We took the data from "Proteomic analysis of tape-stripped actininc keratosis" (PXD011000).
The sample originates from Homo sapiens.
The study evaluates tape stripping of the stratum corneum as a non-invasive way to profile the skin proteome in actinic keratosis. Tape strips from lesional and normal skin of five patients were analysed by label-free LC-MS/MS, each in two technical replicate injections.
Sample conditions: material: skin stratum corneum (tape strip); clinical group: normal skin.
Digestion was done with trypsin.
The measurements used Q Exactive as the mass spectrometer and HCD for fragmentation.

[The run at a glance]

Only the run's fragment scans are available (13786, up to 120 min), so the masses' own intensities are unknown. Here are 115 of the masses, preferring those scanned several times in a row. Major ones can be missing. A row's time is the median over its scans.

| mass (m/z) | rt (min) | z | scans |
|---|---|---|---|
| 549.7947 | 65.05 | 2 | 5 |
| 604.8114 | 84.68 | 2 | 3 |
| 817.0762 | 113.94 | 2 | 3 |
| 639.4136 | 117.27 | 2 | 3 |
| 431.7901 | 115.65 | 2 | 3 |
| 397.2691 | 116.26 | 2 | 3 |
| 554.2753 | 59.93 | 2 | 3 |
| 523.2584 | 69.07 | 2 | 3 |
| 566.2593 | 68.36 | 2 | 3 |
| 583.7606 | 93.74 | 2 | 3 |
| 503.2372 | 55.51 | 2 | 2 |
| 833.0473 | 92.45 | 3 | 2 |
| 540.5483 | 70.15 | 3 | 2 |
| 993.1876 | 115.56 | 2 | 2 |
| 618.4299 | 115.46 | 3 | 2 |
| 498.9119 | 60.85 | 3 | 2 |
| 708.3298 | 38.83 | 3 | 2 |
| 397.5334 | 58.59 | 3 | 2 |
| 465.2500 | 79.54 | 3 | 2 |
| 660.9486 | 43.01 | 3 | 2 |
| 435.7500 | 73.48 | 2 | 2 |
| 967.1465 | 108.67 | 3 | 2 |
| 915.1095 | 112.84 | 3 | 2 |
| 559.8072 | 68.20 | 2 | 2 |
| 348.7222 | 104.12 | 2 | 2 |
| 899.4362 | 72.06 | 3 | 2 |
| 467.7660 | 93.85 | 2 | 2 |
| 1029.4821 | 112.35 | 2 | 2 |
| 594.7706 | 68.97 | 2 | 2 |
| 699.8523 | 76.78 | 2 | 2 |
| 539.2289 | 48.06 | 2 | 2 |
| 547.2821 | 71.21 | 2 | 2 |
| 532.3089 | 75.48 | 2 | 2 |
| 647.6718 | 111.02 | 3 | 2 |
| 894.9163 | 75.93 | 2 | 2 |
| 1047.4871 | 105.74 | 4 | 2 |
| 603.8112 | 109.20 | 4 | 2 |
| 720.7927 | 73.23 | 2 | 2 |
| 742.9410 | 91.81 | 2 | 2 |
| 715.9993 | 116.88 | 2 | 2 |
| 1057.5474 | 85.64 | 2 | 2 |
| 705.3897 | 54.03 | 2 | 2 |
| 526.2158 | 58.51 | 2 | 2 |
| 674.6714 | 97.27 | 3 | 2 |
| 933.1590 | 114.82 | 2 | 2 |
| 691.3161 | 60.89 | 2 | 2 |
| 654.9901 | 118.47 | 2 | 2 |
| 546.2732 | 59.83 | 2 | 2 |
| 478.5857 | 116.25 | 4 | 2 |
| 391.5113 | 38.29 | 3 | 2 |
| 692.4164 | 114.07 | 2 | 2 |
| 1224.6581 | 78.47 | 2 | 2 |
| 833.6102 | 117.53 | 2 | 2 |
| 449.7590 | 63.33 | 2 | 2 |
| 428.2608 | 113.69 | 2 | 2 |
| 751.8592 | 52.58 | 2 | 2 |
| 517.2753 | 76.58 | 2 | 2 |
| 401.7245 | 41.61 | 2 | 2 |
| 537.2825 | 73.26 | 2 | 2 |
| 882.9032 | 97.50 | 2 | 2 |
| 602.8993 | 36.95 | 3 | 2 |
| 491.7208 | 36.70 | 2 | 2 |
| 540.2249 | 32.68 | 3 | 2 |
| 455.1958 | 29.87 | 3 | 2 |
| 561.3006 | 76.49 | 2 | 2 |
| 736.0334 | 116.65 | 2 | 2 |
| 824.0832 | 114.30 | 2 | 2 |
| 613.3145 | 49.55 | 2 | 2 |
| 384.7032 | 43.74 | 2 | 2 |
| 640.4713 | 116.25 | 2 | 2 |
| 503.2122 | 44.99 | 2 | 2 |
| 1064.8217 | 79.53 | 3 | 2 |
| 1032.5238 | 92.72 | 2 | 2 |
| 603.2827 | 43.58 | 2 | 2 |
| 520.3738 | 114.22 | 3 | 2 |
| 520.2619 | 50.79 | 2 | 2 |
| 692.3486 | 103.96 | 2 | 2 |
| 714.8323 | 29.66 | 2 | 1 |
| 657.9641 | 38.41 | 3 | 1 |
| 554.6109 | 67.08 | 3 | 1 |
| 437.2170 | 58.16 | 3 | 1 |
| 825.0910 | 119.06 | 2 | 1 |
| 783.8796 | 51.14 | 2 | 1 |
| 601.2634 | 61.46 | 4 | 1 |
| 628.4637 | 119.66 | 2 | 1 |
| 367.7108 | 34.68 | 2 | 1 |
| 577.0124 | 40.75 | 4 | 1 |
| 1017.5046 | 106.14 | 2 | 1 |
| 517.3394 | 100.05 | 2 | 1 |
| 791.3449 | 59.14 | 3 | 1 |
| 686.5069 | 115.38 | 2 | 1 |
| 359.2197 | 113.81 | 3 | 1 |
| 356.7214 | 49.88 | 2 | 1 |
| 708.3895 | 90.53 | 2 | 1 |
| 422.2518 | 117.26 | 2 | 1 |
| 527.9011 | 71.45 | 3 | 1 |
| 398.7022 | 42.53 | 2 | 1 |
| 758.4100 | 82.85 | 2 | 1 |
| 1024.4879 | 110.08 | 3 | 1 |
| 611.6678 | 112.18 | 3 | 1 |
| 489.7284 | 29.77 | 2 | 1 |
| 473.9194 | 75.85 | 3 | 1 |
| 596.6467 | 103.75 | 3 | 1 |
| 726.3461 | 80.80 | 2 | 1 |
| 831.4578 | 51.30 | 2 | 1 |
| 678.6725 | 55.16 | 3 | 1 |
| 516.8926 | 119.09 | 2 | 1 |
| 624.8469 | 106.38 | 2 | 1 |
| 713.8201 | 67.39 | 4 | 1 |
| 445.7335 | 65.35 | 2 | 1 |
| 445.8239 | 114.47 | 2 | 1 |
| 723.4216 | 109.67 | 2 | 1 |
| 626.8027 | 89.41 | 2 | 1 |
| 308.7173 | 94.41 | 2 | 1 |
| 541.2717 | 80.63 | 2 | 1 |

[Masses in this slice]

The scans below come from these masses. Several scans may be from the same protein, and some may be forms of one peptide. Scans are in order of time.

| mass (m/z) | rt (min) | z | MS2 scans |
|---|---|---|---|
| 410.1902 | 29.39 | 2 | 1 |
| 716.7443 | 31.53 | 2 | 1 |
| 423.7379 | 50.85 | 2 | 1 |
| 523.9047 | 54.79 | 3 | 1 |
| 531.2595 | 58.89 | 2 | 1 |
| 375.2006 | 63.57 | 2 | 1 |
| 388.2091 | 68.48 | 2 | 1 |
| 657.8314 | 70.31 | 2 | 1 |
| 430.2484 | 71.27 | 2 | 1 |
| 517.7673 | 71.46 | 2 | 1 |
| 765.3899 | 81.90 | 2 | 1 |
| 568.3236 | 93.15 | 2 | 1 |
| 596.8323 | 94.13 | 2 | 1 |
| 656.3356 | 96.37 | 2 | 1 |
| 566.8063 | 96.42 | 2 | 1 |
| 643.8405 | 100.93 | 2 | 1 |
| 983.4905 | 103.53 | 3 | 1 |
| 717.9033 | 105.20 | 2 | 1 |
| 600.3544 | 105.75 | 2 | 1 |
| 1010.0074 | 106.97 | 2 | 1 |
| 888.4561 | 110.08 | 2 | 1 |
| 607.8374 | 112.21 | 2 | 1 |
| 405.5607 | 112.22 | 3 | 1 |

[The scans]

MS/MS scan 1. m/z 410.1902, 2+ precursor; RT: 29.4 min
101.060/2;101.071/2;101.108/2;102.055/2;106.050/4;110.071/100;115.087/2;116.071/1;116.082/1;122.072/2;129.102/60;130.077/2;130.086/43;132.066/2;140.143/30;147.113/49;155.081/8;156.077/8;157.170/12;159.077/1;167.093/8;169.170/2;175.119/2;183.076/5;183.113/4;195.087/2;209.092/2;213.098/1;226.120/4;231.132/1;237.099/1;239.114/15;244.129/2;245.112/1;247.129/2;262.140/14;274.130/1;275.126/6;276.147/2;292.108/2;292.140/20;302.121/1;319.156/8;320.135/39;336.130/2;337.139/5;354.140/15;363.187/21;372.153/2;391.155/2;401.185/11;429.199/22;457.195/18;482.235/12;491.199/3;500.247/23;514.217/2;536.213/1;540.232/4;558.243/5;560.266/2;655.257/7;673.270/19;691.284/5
Proposed peptides: {"(pyro)-QAHHTDK": "very high"}
Source protein: Protein-glutamine gamma-glutamyltransferase E (TGM3, Q08188)
Peak annotations:
  101.07 imm. Q
  101.11 imm. K
  110.07 imm. H
  129.10 y(1)-H2O
  130.09 y(1)-NH3
  147.11 y(1)
  155.08 a(2)
  183.08 b(2)
  239.11 int HT
  244.13 y(2)-H2O
  245.11 y(2)-NH3
  247.13 int HH-CO
  262.14 y(2)
  275.13 int HH
  292.14 a(3)
  302.12 b(3)-H2O
  319.16 y(5)++
  320.14 b(3)
  336.13 int HTD-H2O
  337.14 b(6)++
  354.14 int HTD
  363.19 y(3)
  401.19 precursor-H2O++
  429.20 a(4)
  457.20 b(4)
  482.24 y(4)-H2O
  491.20 int HHTD
  500.25 y(4)
  540.23 b(5)-H2O
  558.24 b(5)
  655.26 b(6)-H2O
  673.27 b(6)

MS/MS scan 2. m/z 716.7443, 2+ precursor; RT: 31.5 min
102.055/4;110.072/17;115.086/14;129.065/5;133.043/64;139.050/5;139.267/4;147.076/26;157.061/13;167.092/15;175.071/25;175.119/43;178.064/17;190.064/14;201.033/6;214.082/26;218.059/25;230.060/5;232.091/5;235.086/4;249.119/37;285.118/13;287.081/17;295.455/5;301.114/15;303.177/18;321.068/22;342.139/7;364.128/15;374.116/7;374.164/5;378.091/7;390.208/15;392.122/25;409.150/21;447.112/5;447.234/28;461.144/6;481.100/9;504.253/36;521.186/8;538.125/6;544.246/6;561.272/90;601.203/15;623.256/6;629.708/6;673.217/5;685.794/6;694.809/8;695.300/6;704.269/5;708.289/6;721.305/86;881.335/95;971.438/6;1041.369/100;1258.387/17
Proposed peptides: {"SSGC(cam)C(cam)C(cam)C(cam)GGGSQR": "very high"}
Source protein: Cysteine-rich C-terminal protein 1 (CRCT1, Q9UGL9)
Peak annotations:
  133.04 imm. C(cam)
  147.08 a(2)
  157.06 b(2)-H2O
  175.07 b(2)
  175.12 y(1)
  190.06 int GC(cam)-CO
  214.08 b(3)-H2O
  218.06 int GC(cam)
  232.09 b(3)
  303.18 y(2)
  321.07 int C(cam)C(cam)
  364.13 a(4)
  374.12 b(4)-H2O
  378.09 int GC(cam)C(cam)
  390.21 y(3)
  392.12 b(4)
  447.23 y(4)
  481.10 int C(cam)C(cam)C(cam)
  504.25 y(5)
  521.19 y(9)++
  544.25 y(6)-NH3
  561.27 y(6)
  601.20 y(10)++
  629.71 y(11)++
  673.22 y(12)++
  704.27 y(7)-NH3
  721.31 y(7)
  881.34 y(8)
  1041.37 y(9)
  1258.39 b(12)

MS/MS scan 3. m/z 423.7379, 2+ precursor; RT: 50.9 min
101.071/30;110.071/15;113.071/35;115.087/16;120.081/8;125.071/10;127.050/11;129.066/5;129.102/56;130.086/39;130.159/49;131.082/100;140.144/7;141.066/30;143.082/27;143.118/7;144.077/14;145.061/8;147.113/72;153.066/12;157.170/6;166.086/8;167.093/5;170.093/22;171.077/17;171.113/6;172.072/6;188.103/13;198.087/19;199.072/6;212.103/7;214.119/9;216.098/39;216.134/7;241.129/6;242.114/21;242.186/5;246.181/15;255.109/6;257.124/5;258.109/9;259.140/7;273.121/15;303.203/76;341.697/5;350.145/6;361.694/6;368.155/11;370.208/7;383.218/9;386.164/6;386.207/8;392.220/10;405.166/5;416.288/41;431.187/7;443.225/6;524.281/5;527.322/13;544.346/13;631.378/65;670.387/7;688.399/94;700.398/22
Proposed peptides: {"(cam)-TGSQIGVK": "high"}
Source protein: Serine protease inhibitor Kazal-type 5 (SPINK5, Q9NQ38)
Peak annotations:
  101.07 imm. Q
  127.05 int GS-H2O
  129.10 y(1)-H2O
  130.09 y(1)-NH3
  131.08 a(1)
  143.12 int IG-CO
  145.06 int GS
  147.11 y(1)
  171.11 int IG
  188.10 a(2)
  198.09 b(2)-H2O
  216.10 b(2)
  246.18 y(2)
  255.11 int GSQ-H2O
  273.12 int GSQ
  303.20 y(3)
  386.21 int GSQI
  416.29 y(4)
  431.19 b(4)
  527.32 y(5)-NH3
  544.35 y(5)
  631.38 y(6)
  670.39 y(7)-H2O
  688.40 y(7)

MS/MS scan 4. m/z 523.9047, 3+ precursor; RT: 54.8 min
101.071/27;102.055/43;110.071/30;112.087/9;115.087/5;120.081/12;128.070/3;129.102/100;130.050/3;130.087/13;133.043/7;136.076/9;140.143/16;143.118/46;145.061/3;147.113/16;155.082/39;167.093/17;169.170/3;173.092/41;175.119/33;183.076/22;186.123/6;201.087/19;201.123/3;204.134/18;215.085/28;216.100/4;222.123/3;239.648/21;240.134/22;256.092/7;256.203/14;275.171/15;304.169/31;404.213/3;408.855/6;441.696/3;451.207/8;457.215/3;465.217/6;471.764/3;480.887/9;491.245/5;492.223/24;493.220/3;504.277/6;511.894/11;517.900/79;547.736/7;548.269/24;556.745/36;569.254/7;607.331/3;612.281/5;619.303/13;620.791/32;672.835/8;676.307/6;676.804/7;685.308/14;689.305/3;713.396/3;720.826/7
Proposed peptides: {"EAEKETC(cam)DEFRR": "very high"}
Source protein: Serine protease inhibitor Kazal-type 5 (SPINK5, Q9NQ38)
Peak annotations:
  102.06 a(1)
  112.09 imm. R-NH3
  120.08 imm. F
  133.04 imm. C(cam)
  173.09 a(2)
  175.12 y(1)
  183.08 b(2)-H2O
  201.09 b(2)
  239.65 y(3)++
  304.17 y(4)++
  441.70 y(6)++
  480.89 y(11)+++
  492.22 y(7)++
  517.90 precursor-H2O+++
  547.74 y(8)-H2O++
  556.75 y(8)++
  569.25 b(5)-H2O
  607.33 y(4)
  612.28 y(9)-NH3++
  620.79 y(9)++
  676.31 y(10)-H2O++
  676.80 y(10)-NH3++
  685.31 y(10)++
  720.83 y(11)++

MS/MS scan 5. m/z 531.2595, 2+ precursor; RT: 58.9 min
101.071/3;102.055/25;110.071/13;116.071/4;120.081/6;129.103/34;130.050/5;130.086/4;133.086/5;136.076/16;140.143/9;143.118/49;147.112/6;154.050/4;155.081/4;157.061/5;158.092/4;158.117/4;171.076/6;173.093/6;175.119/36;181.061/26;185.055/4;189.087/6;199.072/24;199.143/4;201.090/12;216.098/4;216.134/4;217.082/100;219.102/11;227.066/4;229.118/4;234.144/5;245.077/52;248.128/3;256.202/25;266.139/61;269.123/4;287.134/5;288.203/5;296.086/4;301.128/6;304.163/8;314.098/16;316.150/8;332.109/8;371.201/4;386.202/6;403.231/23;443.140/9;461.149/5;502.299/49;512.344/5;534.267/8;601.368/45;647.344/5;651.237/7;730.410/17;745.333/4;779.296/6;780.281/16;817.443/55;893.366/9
Proposed peptides: {"DESEVVVER": "very high"}
Source protein: Protein-glutamine gamma-glutamyltransferase E (TGM3, Q08188)
Peak annotations:
  102.06 imm. E
  158.09 y(1)-NH3
  175.12 y(1)
  199.14 int VV
  217.08 a(2)
  227.07 b(2)-H2O
  229.12 int EV
  245.08 b(2)
  287.13 y(2)-NH3
  304.16 y(2)
  314.10 b(3)-H2O
  316.15 int SEV
  332.11 b(3)
  386.20 y(3)-NH3
  403.23 y(3)
  443.14 b(4)-H2O
  461.15 b(4)
  502.30 y(4)
  601.37 y(5)
  730.41 y(6)
  817.44 y(7)

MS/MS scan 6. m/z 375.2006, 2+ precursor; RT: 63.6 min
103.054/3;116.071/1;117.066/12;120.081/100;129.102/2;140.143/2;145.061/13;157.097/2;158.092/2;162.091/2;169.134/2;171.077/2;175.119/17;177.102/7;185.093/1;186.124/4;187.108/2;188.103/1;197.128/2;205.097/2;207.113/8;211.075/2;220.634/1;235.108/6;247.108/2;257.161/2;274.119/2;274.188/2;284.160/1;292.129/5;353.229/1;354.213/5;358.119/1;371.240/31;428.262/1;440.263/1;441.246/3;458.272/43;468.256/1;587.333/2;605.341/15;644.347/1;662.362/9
Proposed peptides: {"SGFSPVR": "very high"}
Source protein: Protein-glutamine gamma-glutamyltransferase E (TGM3, Q08188)
Peak annotations:
  117.07 a(2)
  120.08 imm. F
  145.06 b(2)
  157.10 int SP-CO
  158.09 y(1)-NH3
  169.13 int PV-CO
  175.12 y(1)
  177.10 int GF-CO
  185.09 int SP
  197.13 int PV
  205.10 int GF
  207.11 int FS-CO
  220.63 y(4)-H2O++
  235.11 int FS
  257.16 y(2)-NH3
  274.12 b(3)-H2O
  274.19 y(2)
  284.16 int SPV
  292.13 b(3)
  353.23 y(3)-H2O
  354.21 y(3)-NH3
  371.24 y(3)
  440.26 y(4)-H2O
  441.25 y(4)-NH3
  458.27 y(4)
  587.33 y(5)-H2O
  605.34 y(5)
  644.35 y(6)-H2O
  662.36 y(6)

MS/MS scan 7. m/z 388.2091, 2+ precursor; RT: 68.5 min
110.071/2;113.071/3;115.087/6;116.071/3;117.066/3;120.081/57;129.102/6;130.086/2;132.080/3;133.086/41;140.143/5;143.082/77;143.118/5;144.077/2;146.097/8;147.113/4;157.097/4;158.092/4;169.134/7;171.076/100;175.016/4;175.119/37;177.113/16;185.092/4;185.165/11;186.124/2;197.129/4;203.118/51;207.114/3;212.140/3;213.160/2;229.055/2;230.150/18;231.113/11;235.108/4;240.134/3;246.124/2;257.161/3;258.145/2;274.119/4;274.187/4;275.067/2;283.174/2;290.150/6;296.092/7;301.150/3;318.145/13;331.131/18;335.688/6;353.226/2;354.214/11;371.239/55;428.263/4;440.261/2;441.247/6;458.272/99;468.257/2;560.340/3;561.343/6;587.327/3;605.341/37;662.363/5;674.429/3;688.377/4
Against scan 6, this peptide measures about 26.02 Da heavier. The peaks in common include scan 6's y(1), y(2), y(3), y(4), y(5) and y(6). Moved by the same mass: that scan's b(2) to 171.08, b(3) to 318.15.
Proposed peptides: {"(+26)-SGFSPVR": "high"}
Source protein: Protein-glutamine gamma-glutamyltransferase E (TGM3, Q08188)
Peak annotations:
  120.08 imm. F
  143.08 a(2)
  157.10 int SP-CO
  158.09 y(1)-NH3
  169.13 int PV-CO
  171.08 b(2)
  175.12 y(1)
  185.09 int SP
  197.13 int PV
  207.11 int FS-CO
  235.11 int FS
  257.16 y(2)-NH3
  274.19 y(2)
  290.15 a(3)
  318.15 b(3)
  354.21 y(3)-NH3
  371.24 y(3)
  440.26 y(4)-H2O
  441.25 y(4)-NH3
  458.27 y(4)
  587.33 y(5)-H2O
  605.34 y(5)
  662.36 y(6)

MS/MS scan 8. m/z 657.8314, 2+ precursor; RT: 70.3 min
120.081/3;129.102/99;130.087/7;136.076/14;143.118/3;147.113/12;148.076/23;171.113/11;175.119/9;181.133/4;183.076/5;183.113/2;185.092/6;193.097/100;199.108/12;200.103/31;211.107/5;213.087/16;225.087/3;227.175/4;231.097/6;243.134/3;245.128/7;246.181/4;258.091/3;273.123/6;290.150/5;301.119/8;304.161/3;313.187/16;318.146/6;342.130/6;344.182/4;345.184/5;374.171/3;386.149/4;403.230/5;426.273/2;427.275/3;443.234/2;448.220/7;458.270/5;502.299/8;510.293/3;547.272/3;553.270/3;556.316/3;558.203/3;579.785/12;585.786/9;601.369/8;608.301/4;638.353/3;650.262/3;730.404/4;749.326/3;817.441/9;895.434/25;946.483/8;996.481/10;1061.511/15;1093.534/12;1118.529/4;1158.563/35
Against scan 5, the neutral mass is about 253.14 Da heavier. Shared peaks include that scan's y(1), y(2), y(3), y(4), y(5), y(6) and y(7).
Proposed peptides: {"(cam)-VPDESEVVVER": "high"}
Source protein: Protein-glutamine gamma-glutamyltransferase E (TGM3, Q08188)
Peak annotations:
  129.10 a(1)
  175.12 y(1)
  304.16 y(2)
  342.13 int PDE
  403.23 y(3)
  502.30 y(4)
  558.20 int PDESE
  579.79 y(10)++
  601.37 y(5)
  730.40 y(6)
  817.44 y(7)
  946.48 y(8)
  1061.51 y(9)
  1158.56 y(10)

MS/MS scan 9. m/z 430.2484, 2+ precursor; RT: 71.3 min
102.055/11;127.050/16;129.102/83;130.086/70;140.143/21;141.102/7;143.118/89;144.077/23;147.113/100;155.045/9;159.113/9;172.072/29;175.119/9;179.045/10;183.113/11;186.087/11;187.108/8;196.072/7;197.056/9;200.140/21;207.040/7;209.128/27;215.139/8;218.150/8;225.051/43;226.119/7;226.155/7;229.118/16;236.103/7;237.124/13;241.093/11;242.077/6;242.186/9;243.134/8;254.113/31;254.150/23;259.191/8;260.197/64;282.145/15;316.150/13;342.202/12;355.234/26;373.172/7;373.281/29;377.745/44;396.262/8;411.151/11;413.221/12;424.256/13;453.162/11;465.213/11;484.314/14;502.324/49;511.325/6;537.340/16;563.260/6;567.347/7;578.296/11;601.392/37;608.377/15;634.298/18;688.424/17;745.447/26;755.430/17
Proposed peptides: {"NGSVEILK": "very high"}
Source protein: Protein-glutamine gamma-glutamyltransferase E (TGM3, Q08188)
Peak annotations:
  102.06 imm. E
  129.10 y(1)-H2O
  130.09 y(1)-NH3
  144.08 a(2)
  147.11 y(1)
  155.05 b(2)-NH3
  172.07 b(2)
  241.09 b(3)-H2O
  242.08 b(3)-NH3
  242.19 y(2)-H2O
  260.20 y(2)
  316.15 int SVE
  342.20 int VEI
  373.17 int GSVE
  373.28 y(3)
  484.31 y(4)-H2O
  502.32 y(4)
  601.39 y(5)
  688.42 y(6)
  745.45 y(7)

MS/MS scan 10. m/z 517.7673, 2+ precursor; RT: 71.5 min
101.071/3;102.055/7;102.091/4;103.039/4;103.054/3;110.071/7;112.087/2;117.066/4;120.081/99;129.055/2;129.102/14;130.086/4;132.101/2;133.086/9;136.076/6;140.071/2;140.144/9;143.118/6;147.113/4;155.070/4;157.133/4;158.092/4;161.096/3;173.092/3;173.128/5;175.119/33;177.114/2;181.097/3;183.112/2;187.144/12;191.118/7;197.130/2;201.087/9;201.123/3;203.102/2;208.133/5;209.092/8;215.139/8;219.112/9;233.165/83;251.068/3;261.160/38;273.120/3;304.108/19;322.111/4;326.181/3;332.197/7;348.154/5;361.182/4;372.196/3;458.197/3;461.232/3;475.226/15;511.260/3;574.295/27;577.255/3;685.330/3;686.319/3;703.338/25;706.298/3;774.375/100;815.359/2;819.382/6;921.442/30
Proposed peptides: {"IFAEVNADR": "very high"}
Source protein: Protein-glutamine gamma-glutamyltransferase E (TGM3, Q08188)
Peak annotations:
  102.06 imm. E
  112.09 imm. R-NH3
  120.08 imm. F
  158.09 y(1)-NH3
  173.09 int AE-CO
  175.12 y(1)
  191.12 int FA-CO
  201.09 int AE
  219.11 int FA
  233.17 a(2)
  261.16 b(2)
  273.12 y(2)-NH3
  332.20 b(3)
  348.15 int FAE
  361.18 y(3)
  458.20 y(4)-NH3
  475.23 y(4)
  574.30 y(5)
  685.33 y(6)-H2O
  703.34 y(6)
  774.38 y(7)
  921.44 y(8)

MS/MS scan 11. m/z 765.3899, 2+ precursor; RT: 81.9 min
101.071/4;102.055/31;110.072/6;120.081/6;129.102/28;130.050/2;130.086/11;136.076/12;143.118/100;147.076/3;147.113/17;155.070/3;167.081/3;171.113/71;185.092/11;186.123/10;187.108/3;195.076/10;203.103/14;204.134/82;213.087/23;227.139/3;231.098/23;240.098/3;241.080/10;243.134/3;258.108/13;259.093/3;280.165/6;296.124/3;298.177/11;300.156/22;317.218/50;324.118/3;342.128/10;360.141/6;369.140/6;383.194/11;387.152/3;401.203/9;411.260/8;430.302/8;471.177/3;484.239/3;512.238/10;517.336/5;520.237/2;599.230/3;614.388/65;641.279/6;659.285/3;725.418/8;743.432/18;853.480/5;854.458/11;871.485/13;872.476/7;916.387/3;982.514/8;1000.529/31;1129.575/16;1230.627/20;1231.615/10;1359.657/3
Proposed peptides: {"GLETEEQEPSIIGK": "very high"}
Source protein: Protein-glutamine gamma-glutamyltransferase E (TGM3, Q08188)
Peak annotations:
  101.07 imm. Q
  102.06 imm. E
  129.10 y(1)-H2O
  130.09 y(1)-NH3
  143.12 a(2)
  147.11 y(1)
  167.08 int PS-H2O
  171.11 b(2)
  185.09 int PS
  186.12 y(2)-H2O
  187.11 y(2)-NH3
  203.10 int ET-CO
  204.13 y(2)
  213.09 int ET-H2O
  231.10 int ET
  240.10 int EQ-H2O
  241.08 int EE-H2O
  243.13 int LE
  258.11 int EQ
  259.09 int EE
  280.17 int PSI-H2O
  298.18 int PSI
  300.16 b(3)
  317.22 y(3)
  342.13 int ETE-H2O
  360.14 int ETE
  369.14 int EEQ-H2O
  383.19 b(4)-H2O
  387.15 int EEQ
  401.20 b(4)
  411.26 int PSII
  430.30 y(4)
  512.24 b(5)-H2O
  517.34 y(5)
  614.39 y(6)
  641.28 b(6)-H2O
  659.29 b(6)
  725.42 y(7)-H2O
  743.43 y(7)
  853.48 y(8)-H2O
  854.46 y(8)-NH3
  871.49 y(8)
  916.39 b(8)
  982.51 y(9)-H2O
  1000.53 y(9)
  1129.58 y(10)
  1230.63 y(11)
  1359.66 y(12)

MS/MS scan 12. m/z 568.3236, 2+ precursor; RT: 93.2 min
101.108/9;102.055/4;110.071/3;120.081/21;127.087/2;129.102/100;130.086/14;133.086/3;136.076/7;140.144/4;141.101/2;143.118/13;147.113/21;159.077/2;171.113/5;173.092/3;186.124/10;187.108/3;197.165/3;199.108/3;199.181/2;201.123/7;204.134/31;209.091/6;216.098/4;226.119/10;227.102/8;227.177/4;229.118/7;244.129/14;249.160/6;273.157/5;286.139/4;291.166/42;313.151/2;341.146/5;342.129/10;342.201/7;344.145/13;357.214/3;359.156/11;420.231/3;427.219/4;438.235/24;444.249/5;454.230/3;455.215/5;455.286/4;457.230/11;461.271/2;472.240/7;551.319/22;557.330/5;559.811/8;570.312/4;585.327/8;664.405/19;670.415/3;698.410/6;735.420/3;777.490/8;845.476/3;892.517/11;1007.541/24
Proposed peptides: {"KDDIILFSGK": "very high"}
Source protein: Serpin B7 (SERPINB7, O75635)
Peak annotations:
  101.11 a(1)
  120.08 imm. F
  129.10 y(1)-H2O
  130.09 y(1)-NH3
  147.11 y(1)
  186.12 y(2)-H2O
  187.11 y(2)-NH3
  199.18 int II-CO
  201.12 int DI-CO
  204.13 y(2)
  226.12 b(2)-H2O
  227.10 b(2)-NH3
  227.18 int II
  229.12 int DI
  244.13 b(2)
  273.16 y(3)-H2O
  291.17 y(3)
  341.15 b(3)-H2O
  342.13 b(3)-NH3
  342.20 int DII
  344.15 int DDI
  359.16 b(3)
  438.24 y(4)
  444.25 a(4)
  454.23 b(4)-H2O
  455.22 b(4)-NH3
  455.29 int DIIL
  457.23 int DDII
  472.24 b(4)
  551.32 y(5)
  557.33 a(5)
  559.81 precursor-NH3++
  585.33 b(5)
  664.41 y(6)
  670.42 a(6)
  698.41 b(6)
  777.49 y(7)
  845.48 b(7)
  892.52 y(8)
  1007.54 y(9)

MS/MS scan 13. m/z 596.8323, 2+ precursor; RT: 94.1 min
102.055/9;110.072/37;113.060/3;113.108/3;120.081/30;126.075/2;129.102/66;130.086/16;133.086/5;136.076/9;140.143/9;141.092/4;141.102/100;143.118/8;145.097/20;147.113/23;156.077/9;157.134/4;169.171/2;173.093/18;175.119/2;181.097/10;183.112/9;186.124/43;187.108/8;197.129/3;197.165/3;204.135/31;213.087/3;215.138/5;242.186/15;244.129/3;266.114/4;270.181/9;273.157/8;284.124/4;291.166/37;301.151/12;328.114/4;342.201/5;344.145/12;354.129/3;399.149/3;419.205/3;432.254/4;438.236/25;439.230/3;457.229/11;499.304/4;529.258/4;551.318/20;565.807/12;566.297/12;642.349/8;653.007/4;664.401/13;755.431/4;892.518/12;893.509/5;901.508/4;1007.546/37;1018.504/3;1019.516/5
Compared with scan 12, the neutral mass is about 57.02 Da heavier. The peaks in common include scan 12's y(1), y(2), y(3), y(4), y(5), y(6), y(8) and y(9). Moved by the same mass: scan 12's b(2) to 301.15, b(4) to 529.26, b(5) to 642.35, b(6) to 755.43.
Proposed peptides: {"(cam)-KDDIILFSGK": "high", "K(cam)DDIILFSGK": "very low"}
The peaks do not settle the modification site.
Source protein: Serpin B7 (SERPINB7, O75635)
Peak annotations, assuming the first:
  120.08 imm. F
  129.10 y(1)-H2O
  130.09 y(1)-NH3
  147.11 y(1)
  186.12 b(1)
  187.11 y(2)-NH3
  204.14 y(2)
  273.16 a(2)
  284.12 b(2)-NH3
  291.17 y(3)
  301.15 b(2)
  342.20 int DII
  344.15 int DDI
  399.15 b(3)-NH3
  438.24 y(4)
  457.23 int DDII
  529.26 b(4)
  551.32 y(5)
  642.35 b(5)
  664.40 y(6)
  755.43 b(6)
  892.52 y(8)
  1007.55 y(9)

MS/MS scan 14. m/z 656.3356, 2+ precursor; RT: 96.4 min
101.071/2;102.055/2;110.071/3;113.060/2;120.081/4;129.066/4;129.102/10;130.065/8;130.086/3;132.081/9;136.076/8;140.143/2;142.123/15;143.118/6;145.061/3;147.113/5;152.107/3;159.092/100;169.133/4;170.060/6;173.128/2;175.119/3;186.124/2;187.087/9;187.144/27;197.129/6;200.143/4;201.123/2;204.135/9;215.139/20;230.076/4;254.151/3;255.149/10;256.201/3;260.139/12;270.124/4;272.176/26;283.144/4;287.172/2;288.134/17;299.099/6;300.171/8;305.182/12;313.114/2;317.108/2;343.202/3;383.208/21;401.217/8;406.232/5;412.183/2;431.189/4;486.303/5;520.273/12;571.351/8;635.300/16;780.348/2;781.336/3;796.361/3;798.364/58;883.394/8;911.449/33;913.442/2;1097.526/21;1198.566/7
Proposed peptides: {"ITWLYDNTTGK": "very high"}
Source protein: Protein-glutamine gamma-glutamyltransferase E (TGM3, Q08188)
Peak annotations:
  129.10 y(1)-H2O
  130.09 y(1)-NH3
  136.08 imm. Y
  147.11 y(1)
  159.09 imm. W
  186.12 y(2)-H2O
  187.14 a(2)
  197.13 b(2)-H2O
  204.14 y(2)
  215.14 b(2)
  230.08 int DN
  260.14 int TW-CO
  270.12 int TW-H2O
  272.18 int WL-CO
  287.17 y(3)-H2O
  288.13 int TW
  300.17 int WL
  305.18 y(3)
  383.21 b(3)-H2O
  401.22 b(3)
  406.23 y(4)
  520.27 y(5)
  635.30 y(6)
  780.35 y(7)-H2O
  781.34 y(7)-NH3
  798.36 y(7)
  911.45 y(8)
  1097.53 y(9)
  1198.57 y(10)

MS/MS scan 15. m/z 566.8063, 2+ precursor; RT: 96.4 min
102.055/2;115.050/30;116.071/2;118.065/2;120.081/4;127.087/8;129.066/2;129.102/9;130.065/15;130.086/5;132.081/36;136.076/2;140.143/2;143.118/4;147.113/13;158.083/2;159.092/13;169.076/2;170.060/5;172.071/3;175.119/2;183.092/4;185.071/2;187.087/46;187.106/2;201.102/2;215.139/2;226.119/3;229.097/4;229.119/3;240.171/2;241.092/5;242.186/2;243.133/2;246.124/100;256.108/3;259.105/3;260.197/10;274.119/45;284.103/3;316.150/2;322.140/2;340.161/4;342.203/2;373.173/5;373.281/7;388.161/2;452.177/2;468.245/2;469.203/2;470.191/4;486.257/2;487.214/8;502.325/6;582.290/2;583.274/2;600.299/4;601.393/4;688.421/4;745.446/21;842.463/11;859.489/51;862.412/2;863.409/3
Compared with scan 9, the neutral mass is about 273.12 Da heavier. Recurring here: that scan's y(1), y(2), y(3), y(4), y(5), y(6) and y(7).
Proposed peptides: {"SWNGSVEILK": "very high"}
Source protein: Protein-glutamine gamma-glutamyltransferase E (TGM3, Q08188)
Peak annotations:
  102.06 imm. E
  129.10 y(1)-H2O
  130.09 y(1)-NH3
  147.11 y(1)
  159.09 imm. W
  172.07 int NG
  187.11 int SV
  215.14 int EI-CO
  229.12 int VE
  241.09 int NGS-H2O
  242.19 y(2)-H2O
  243.13 int EI
  246.12 a(2)
  256.11 b(2)-H2O
  259.11 int NGS
  260.20 y(2)
  274.12 b(2)
  316.15 int SVE
  342.20 int VEI
  373.17 int GSVE
  373.28 y(3)
  388.16 b(3)
  502.33 y(4)
  601.39 y(5)
  688.42 y(6)
  745.45 y(7)
  842.46 y(8)-NH3
  859.49 y(8)

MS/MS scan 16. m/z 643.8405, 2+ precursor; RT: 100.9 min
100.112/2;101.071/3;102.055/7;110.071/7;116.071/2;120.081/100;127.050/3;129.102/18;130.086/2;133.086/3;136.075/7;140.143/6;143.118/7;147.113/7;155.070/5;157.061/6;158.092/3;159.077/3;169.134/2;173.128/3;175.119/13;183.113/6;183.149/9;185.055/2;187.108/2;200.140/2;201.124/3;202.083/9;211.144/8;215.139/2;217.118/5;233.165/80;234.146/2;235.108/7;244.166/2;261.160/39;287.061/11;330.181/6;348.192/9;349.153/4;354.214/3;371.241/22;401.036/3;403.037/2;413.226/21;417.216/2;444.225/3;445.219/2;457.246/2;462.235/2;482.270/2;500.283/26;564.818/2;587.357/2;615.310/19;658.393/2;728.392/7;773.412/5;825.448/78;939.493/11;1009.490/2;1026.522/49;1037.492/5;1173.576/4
Proposed peptides: {"LFSNPLDEPVR": "very high"}
Source protein: Protein-glutamine gamma-glutamyltransferase E (TGM3, Q08188)
Peak annotations:
  102.06 imm. E
  120.08 imm. F
  158.09 y(1)-NH3
  175.12 y(1)
  183.15 int PL-CO
  202.08 int SN
  211.14 int PL
  233.17 a(2)
  235.11 int FS
  261.16 b(2)
  330.18 b(3)-H2O
  348.19 b(3)
  349.15 int FSN
  354.21 y(3)-NH3
  371.24 y(3)
  413.23 y(7)++
  444.23 b(4)-H2O
  462.24 b(4)
  482.27 y(4)-H2O
  500.28 y(4)
  615.31 y(5)
  728.39 y(6)
  825.45 y(7)
  939.49 y(8)
  1009.49 y(9)-NH3
  1026.52 y(9)

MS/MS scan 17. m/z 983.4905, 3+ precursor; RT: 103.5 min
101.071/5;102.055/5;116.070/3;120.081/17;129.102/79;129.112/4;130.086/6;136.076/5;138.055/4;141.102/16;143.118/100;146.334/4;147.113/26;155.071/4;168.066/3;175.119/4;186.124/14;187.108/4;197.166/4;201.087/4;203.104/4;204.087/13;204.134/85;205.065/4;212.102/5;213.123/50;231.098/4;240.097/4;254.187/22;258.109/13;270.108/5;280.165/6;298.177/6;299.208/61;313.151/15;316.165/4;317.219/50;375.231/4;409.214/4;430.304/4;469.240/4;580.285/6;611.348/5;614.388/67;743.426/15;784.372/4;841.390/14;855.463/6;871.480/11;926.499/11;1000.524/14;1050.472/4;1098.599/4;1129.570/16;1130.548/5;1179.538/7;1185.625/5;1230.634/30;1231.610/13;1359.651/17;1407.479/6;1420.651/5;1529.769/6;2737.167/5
Against scan 11, the neutral mass is about 1418.68 Da heavier. Shared peaks include that scan's y(4), y(6), y(7), y(8), y(9), y(10), y(11) and y(12).
Proposed peptides: {"(cam)-LKPNTPFAATSSM(ox)GLETEEQEPSIIGK": "low", "LK(cam)PNTPFAATSSM(ox)GLETEEQEPSIIGK": "very low"}
The peaks do not settle the modification site.
Source protein: Protein-glutamine gamma-glutamyltransferase E (TGM3, Q08188), if the peptide is right
Peak annotations, assuming the first:
  101.07 imm. Q
  102.06 imm. E
  120.08 imm. F
  129.10 y(1)-H2O
  130.09 y(1)-NH3
  141.10 b(2)-H2O++
  143.12 a(1)
  147.11 y(1)
  186.12 y(2)-H2O
  187.11 y(2)-NH3
  203.10 int ET-CO
  204.13 y(2)
  205.07 int M(ox)G
  212.10 int PN
  231.10 int ET
  240.10 int EQ-H2O
  258.11 int EQ
  280.17 int PSI-H2O
  298.18 int PSI
  299.21 b(2)
  313.15 int PNT
  316.17 int PFA
  317.22 y(3)
  430.30 y(4)
  611.35 b(5)
  614.39 y(6)
  743.43 y(7)
  855.46 b(7)
  871.48 y(8)
  926.50 b(8)
  1000.52 y(9)
  1098.60 b(10)
  1129.57 y(10)
  1185.63 b(11)
  1230.63 y(11)
  1359.65 y(12)
  1529.77 y(14)

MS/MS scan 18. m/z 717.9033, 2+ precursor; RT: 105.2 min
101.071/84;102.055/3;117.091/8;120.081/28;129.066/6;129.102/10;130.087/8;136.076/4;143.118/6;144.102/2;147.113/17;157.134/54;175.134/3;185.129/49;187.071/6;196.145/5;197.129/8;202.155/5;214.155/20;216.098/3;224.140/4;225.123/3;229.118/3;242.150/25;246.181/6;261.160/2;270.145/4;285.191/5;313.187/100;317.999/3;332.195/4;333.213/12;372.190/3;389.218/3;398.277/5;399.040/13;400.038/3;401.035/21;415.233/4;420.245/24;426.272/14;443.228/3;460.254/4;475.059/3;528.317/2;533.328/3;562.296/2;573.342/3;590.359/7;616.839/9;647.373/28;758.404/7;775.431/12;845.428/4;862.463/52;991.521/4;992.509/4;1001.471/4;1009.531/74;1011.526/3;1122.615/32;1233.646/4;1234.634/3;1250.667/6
Proposed peptides: {"ALQIFSQGGISSVK": "very high"}
Source protein: Protein-glutamine gamma-glutamyltransferase E (TGM3, Q08188)
Peak annotations:
  101.07 imm. Q
  120.08 imm. F
  129.10 y(1)-H2O
  130.09 y(1)-NH3
  147.11 y(1)
  157.13 a(2)
  185.13 b(2)
  214.16 int LQ-CO
  216.10 int SQ
  242.15 int LQ
  246.18 y(2)
  261.16 int IF
  285.19 a(3)
  313.19 b(3)
  333.21 y(3)
  389.22 int QIF
  398.28 a(4)
  420.25 y(4)
  426.27 b(4)
  533.33 y(5)
  573.34 b(5)
  616.84 y(12)-H2O++
  647.37 y(7)
  758.40 y(8)-NH3
  775.43 y(8)
  862.46 y(9)
  991.52 y(10)-H2O
  992.51 y(10)-NH3
  1009.53 y(10)
  1122.62 y(11)
  1233.65 y(12)-NH3
  1250.67 y(12)

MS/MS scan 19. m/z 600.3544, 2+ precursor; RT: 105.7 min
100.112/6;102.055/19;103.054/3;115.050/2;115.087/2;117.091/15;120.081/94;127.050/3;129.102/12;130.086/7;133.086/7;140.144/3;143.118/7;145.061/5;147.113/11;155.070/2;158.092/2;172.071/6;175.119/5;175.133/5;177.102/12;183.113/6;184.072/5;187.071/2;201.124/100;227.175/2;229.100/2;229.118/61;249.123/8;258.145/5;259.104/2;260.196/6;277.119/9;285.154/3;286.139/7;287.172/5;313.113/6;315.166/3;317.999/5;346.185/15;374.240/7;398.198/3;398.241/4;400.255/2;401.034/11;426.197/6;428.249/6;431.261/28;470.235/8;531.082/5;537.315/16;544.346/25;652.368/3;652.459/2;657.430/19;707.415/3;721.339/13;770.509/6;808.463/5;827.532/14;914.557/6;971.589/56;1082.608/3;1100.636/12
Proposed peptides: {"VEGSGLLLGNLK": "very high"}
Source protein: Protein-glutamine gamma-glutamyltransferase E (TGM3, Q08188)
Peak annotations:
  102.06 imm. E
  127.05 int GS-H2O
  129.10 y(1)-H2O
  130.09 y(1)-NH3
  145.06 int GS
  147.11 y(1)
  172.07 int GN
  187.07 int EG
  201.12 a(2)
  227.18 int LL
  229.12 b(2)
  258.15 a(3)
  260.20 y(2)
  285.15 int LGN
  286.14 b(3)
  315.17 int GSGL
  374.24 y(3)
  398.24 int LLGN
  431.26 y(4)
  544.35 y(5)
  657.43 y(6)
  770.51 y(7)
  808.46 b(9)-H2O
  827.53 y(8)
  914.56 y(9)
  971.59 y(10)
  1082.61 y(11)-H2O
  1100.64 y(11)

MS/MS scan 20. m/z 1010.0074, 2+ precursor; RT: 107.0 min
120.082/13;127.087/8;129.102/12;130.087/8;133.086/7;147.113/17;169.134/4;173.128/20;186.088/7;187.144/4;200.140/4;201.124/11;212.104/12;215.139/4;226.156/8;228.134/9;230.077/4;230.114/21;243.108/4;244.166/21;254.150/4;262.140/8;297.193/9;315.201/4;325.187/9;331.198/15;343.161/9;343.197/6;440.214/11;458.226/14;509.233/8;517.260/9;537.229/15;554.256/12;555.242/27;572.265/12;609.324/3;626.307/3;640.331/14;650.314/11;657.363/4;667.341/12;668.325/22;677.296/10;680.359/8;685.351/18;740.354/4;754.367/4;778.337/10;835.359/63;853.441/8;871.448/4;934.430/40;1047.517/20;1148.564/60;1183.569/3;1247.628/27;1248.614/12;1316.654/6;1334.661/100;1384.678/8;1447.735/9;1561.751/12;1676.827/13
Proposed peptides: {"AGTLDNISVTLVGTC(cam)GESPK": "very high"}
Source protein: Hydroperoxide isomerase ALOXE3 (ALOXE3, Q9BYJ1)
Peak annotations:
  129.10 y(1)-H2O
  130.09 y(1)-NH3
  147.11 y(1)
  173.13 int IS-CO
  187.14 int TL-CO
  200.14 int NI-CO
  201.12 int IS
  212.10 b(3)-H2O
  215.14 int TL
  226.16 y(2)-H2O
  228.13 int NI
  230.08 int DN
  230.11 b(3)
  244.17 y(2)
  315.20 a(4)
  325.19 b(4)-H2O
  331.20 y(3)
  343.16 int LDN
  343.20 b(4)
  440.21 b(5)-H2O
  458.23 b(5)
  517.26 y(5)
  554.26 b(6)-H2O
  555.24 b(6)-NH3
  572.27 b(6)
  667.34 b(7)-H2O
  668.33 b(7)-NH3
  677.30 y(6)
  685.35 b(7)
  754.37 b(8)-H2O
  778.34 y(7)
  835.36 y(8)
  853.44 b(9)-H2O
  871.45 b(9)
  934.43 y(9)
  1047.52 y(10)
  1148.56 y(11)
  1247.63 y(12)
  1316.65 y(13)-H2O
  1334.66 y(13)
  1447.74 y(14)
  1676.83 y(16)

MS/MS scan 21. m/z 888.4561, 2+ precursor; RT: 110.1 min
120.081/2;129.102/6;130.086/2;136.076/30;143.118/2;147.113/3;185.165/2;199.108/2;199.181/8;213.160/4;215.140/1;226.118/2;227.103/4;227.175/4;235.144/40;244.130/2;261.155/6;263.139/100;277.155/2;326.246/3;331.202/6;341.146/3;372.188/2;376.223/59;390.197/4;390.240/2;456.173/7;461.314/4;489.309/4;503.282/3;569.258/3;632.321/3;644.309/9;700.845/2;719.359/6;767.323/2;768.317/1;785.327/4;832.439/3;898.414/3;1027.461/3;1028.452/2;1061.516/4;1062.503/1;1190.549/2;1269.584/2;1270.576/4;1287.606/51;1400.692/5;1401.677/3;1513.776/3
Proposed peptides: {"YVLLPENDLSEIENK": "very high"}
Source protein: Serpin B7 (SERPINB7, O75635)
Peak annotations:
  129.10 y(1)-H2O
  130.09 y(1)-NH3
  136.08 imm. Y
  147.11 y(1)
  185.17 int VL-CO
  199.11 int PE-CO
  199.18 int LL-CO
  213.16 int VL
  227.10 int PE
  227.18 int LL
  235.14 a(2)
  244.13 y(2)-NH3
  261.16 y(2)
  263.14 b(2)
  326.25 int VLL
  341.15 int PEN
  372.19 y(3)-H2O
  376.22 b(3)
  390.20 y(3)
  456.17 int PEND
  461.31 a(4)
  489.31 b(4)
  503.28 y(4)
  569.26 int PENDL
  632.32 y(5)
  644.31 y(11)++
  700.85 y(12)++
  719.36 y(6)
  832.44 y(7)
  1061.52 y(9)
  1190.55 y(10)
  1269.58 y(11)-H2O
  1270.58 y(11)-NH3
  1287.61 y(11)
  1400.69 y(12)
  1513.78 y(13)

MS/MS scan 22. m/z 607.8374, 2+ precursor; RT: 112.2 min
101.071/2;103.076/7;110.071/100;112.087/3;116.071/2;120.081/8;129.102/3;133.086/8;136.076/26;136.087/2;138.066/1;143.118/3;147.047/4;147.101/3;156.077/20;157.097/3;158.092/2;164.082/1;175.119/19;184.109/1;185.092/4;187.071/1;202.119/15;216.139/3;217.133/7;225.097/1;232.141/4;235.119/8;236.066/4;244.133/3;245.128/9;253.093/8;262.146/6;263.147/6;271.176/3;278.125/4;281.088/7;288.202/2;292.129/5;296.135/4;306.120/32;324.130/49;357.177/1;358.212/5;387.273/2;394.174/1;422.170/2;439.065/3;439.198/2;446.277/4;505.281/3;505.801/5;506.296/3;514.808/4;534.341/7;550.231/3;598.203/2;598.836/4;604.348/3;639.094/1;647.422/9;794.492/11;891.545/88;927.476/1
Proposed peptides: {"ADHPFLFVIR": "very high"}
Source protein: Serpin B7 (SERPINB7, O75635)
Peak annotations:
  110.07 imm. H
  112.09 imm. R-NH3
  120.08 imm. F
  158.09 y(1)-NH3
  175.12 y(1)
  187.07 b(2)
  217.13 int PF-CO
  225.10 int DH-CO
  235.12 int HP
  245.13 int PF
  253.09 int DH
  271.18 y(2)-NH3
  288.20 y(2)
  296.14 a(3)
  306.12 b(3)-H2O
  324.13 b(3)
  358.21 int PFL
  387.27 y(3)
  446.28 y(7)++
  505.28 int PFLF
  506.30 y(8)-NH3++
  514.81 y(8)++
  534.34 y(4)
  598.84 precursor-H2O++
  604.35 int PFLFV
  647.42 y(5)
  794.49 y(6)
  891.55 y(7)
  927.48 b(8)

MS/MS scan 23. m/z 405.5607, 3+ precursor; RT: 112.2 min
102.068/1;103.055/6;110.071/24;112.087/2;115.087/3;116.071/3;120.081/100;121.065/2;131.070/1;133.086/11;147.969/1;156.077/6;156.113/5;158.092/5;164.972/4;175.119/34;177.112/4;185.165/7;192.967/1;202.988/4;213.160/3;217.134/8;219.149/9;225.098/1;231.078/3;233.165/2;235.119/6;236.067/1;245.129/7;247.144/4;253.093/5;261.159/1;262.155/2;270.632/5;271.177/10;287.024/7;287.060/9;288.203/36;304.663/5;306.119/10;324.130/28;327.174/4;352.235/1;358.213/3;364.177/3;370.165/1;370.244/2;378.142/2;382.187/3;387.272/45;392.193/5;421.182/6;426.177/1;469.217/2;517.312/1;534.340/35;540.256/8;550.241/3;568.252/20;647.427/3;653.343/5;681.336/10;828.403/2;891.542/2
The same neutral mass as scan 22, in a different charge state and at about the same time. The peaks in common include that scan's b(3), y(1), y(2), y(3), y(4), y(5) and y(7).
Proposed peptides: {"ADHPFLFVIR": "very high"}
Source protein: Serpin B7 (SERPINB7, O75635)
Peak annotations:
  110.07 imm. H
  112.09 imm. R-NH3
  120.08 imm. F
  158.09 y(1)-NH3
  175.12 y(1)
  185.17 int VI-CO
  213.16 int VI
  217.13 int PF-CO
  219.15 int FV-CO
  225.10 int DH-CO
  233.17 int FL-CO
  235.12 int HP
  245.13 int PF
  247.14 int FV
  253.09 int DH
  261.16 int FL
  271.18 y(2)-NH3
  288.20 y(2)
  306.12 b(3)-H2O
  324.13 b(3)
  358.21 int PFL
  370.24 y(3)-NH3
  382.19 int HPF
  387.27 y(3)
  421.18 b(4)
  517.31 y(4)-NH3
  534.34 y(4)
  540.26 a(5)
  550.24 b(5)-H2O
  568.25 b(5)
  647.43 y(5)
  653.34 a(6)
  681.34 b(6)
  828.40 b(7)
  891.54 y(7)

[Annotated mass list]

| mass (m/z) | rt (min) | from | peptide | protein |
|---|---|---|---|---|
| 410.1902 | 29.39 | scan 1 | (pyro)-QAHHTDK | TGM3 |
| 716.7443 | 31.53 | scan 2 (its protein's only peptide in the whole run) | SSGC(cam)C(cam)C(cam)C(cam)GGGSQR | CRCT1 (rests on one peptide) |
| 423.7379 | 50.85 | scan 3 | (cam)-TGSQIGVK | SPINK5 |
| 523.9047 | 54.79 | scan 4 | EAEKETC(cam)DEFRR | SPINK5 |
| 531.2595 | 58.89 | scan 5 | DESEVVVER | TGM3 |
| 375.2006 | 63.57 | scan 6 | SGFSPVR | TGM3 |
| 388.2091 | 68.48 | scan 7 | (+26)-SGFSPVR | TGM3 |
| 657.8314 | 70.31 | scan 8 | (cam)-VPDESEVVVER | TGM3 |
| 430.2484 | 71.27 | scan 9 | NGSVEILK | TGM3 |
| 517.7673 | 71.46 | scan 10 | IFAEVNADR | TGM3 |
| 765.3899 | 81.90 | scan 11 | GLETEEQEPSIIGK | TGM3 |
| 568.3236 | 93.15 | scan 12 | KDDIILFSGK | SERPINB7 |
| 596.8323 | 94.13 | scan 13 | (cam)-KDDIILFSGK (site uncertain) | SERPINB7 |
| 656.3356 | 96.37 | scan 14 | ITWLYDNTTGK | TGM3 |
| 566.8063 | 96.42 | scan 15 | SWNGSVEILK | TGM3 |
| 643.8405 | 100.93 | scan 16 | LFSNPLDEPVR | TGM3 |
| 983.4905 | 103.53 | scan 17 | (cam)-LKPNTPFAATSSM(ox)GLETEEQEPSIIGK (uncertain) | TGM3, if the peptide is right |
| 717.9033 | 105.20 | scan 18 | ALQIFSQGGISSVK | TGM3 |
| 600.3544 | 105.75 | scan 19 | VEGSGLLLGNLK | TGM3 |
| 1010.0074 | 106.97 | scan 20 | AGTLDNISVTLVGTC(cam)GESPK | ALOXE3 |
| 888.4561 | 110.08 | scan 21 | YVLLPENDLSEIENK | SERPINB7 |
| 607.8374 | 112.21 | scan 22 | ADHPFLFVIR | SERPINB7 |
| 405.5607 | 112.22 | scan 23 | ADHPFLFVIR | SERPINB7 |

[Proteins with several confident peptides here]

- Scans 1, 5, 6, 7, 8, 9, 10, 11, 14, 15, 16, 18 and 19: 12 peptides of Protein-glutamine gamma-glutamyltransferase E (TGM3, Q08188). These scans cover residues 18-24, 114-127, 249-258, 263-269, 389-408, 473-486, 578-588, 616-626 and 632-643 of its 693 residues. Scan 17 may belong here too.
- Scans 3 and 4: 2 peptides of Serine protease inhibitor Kazal-type 5 (SPINK5, Q9NQ38). These scans cover residues 139-146 and 626-637 of its 1064 residues.
- Scans 12, 13, 21, 22 and 23: 3 peptides of Serpin B7 (SERPINB7, O75635). These scans cover residues 238-252 and 357-376 of its 380 residues.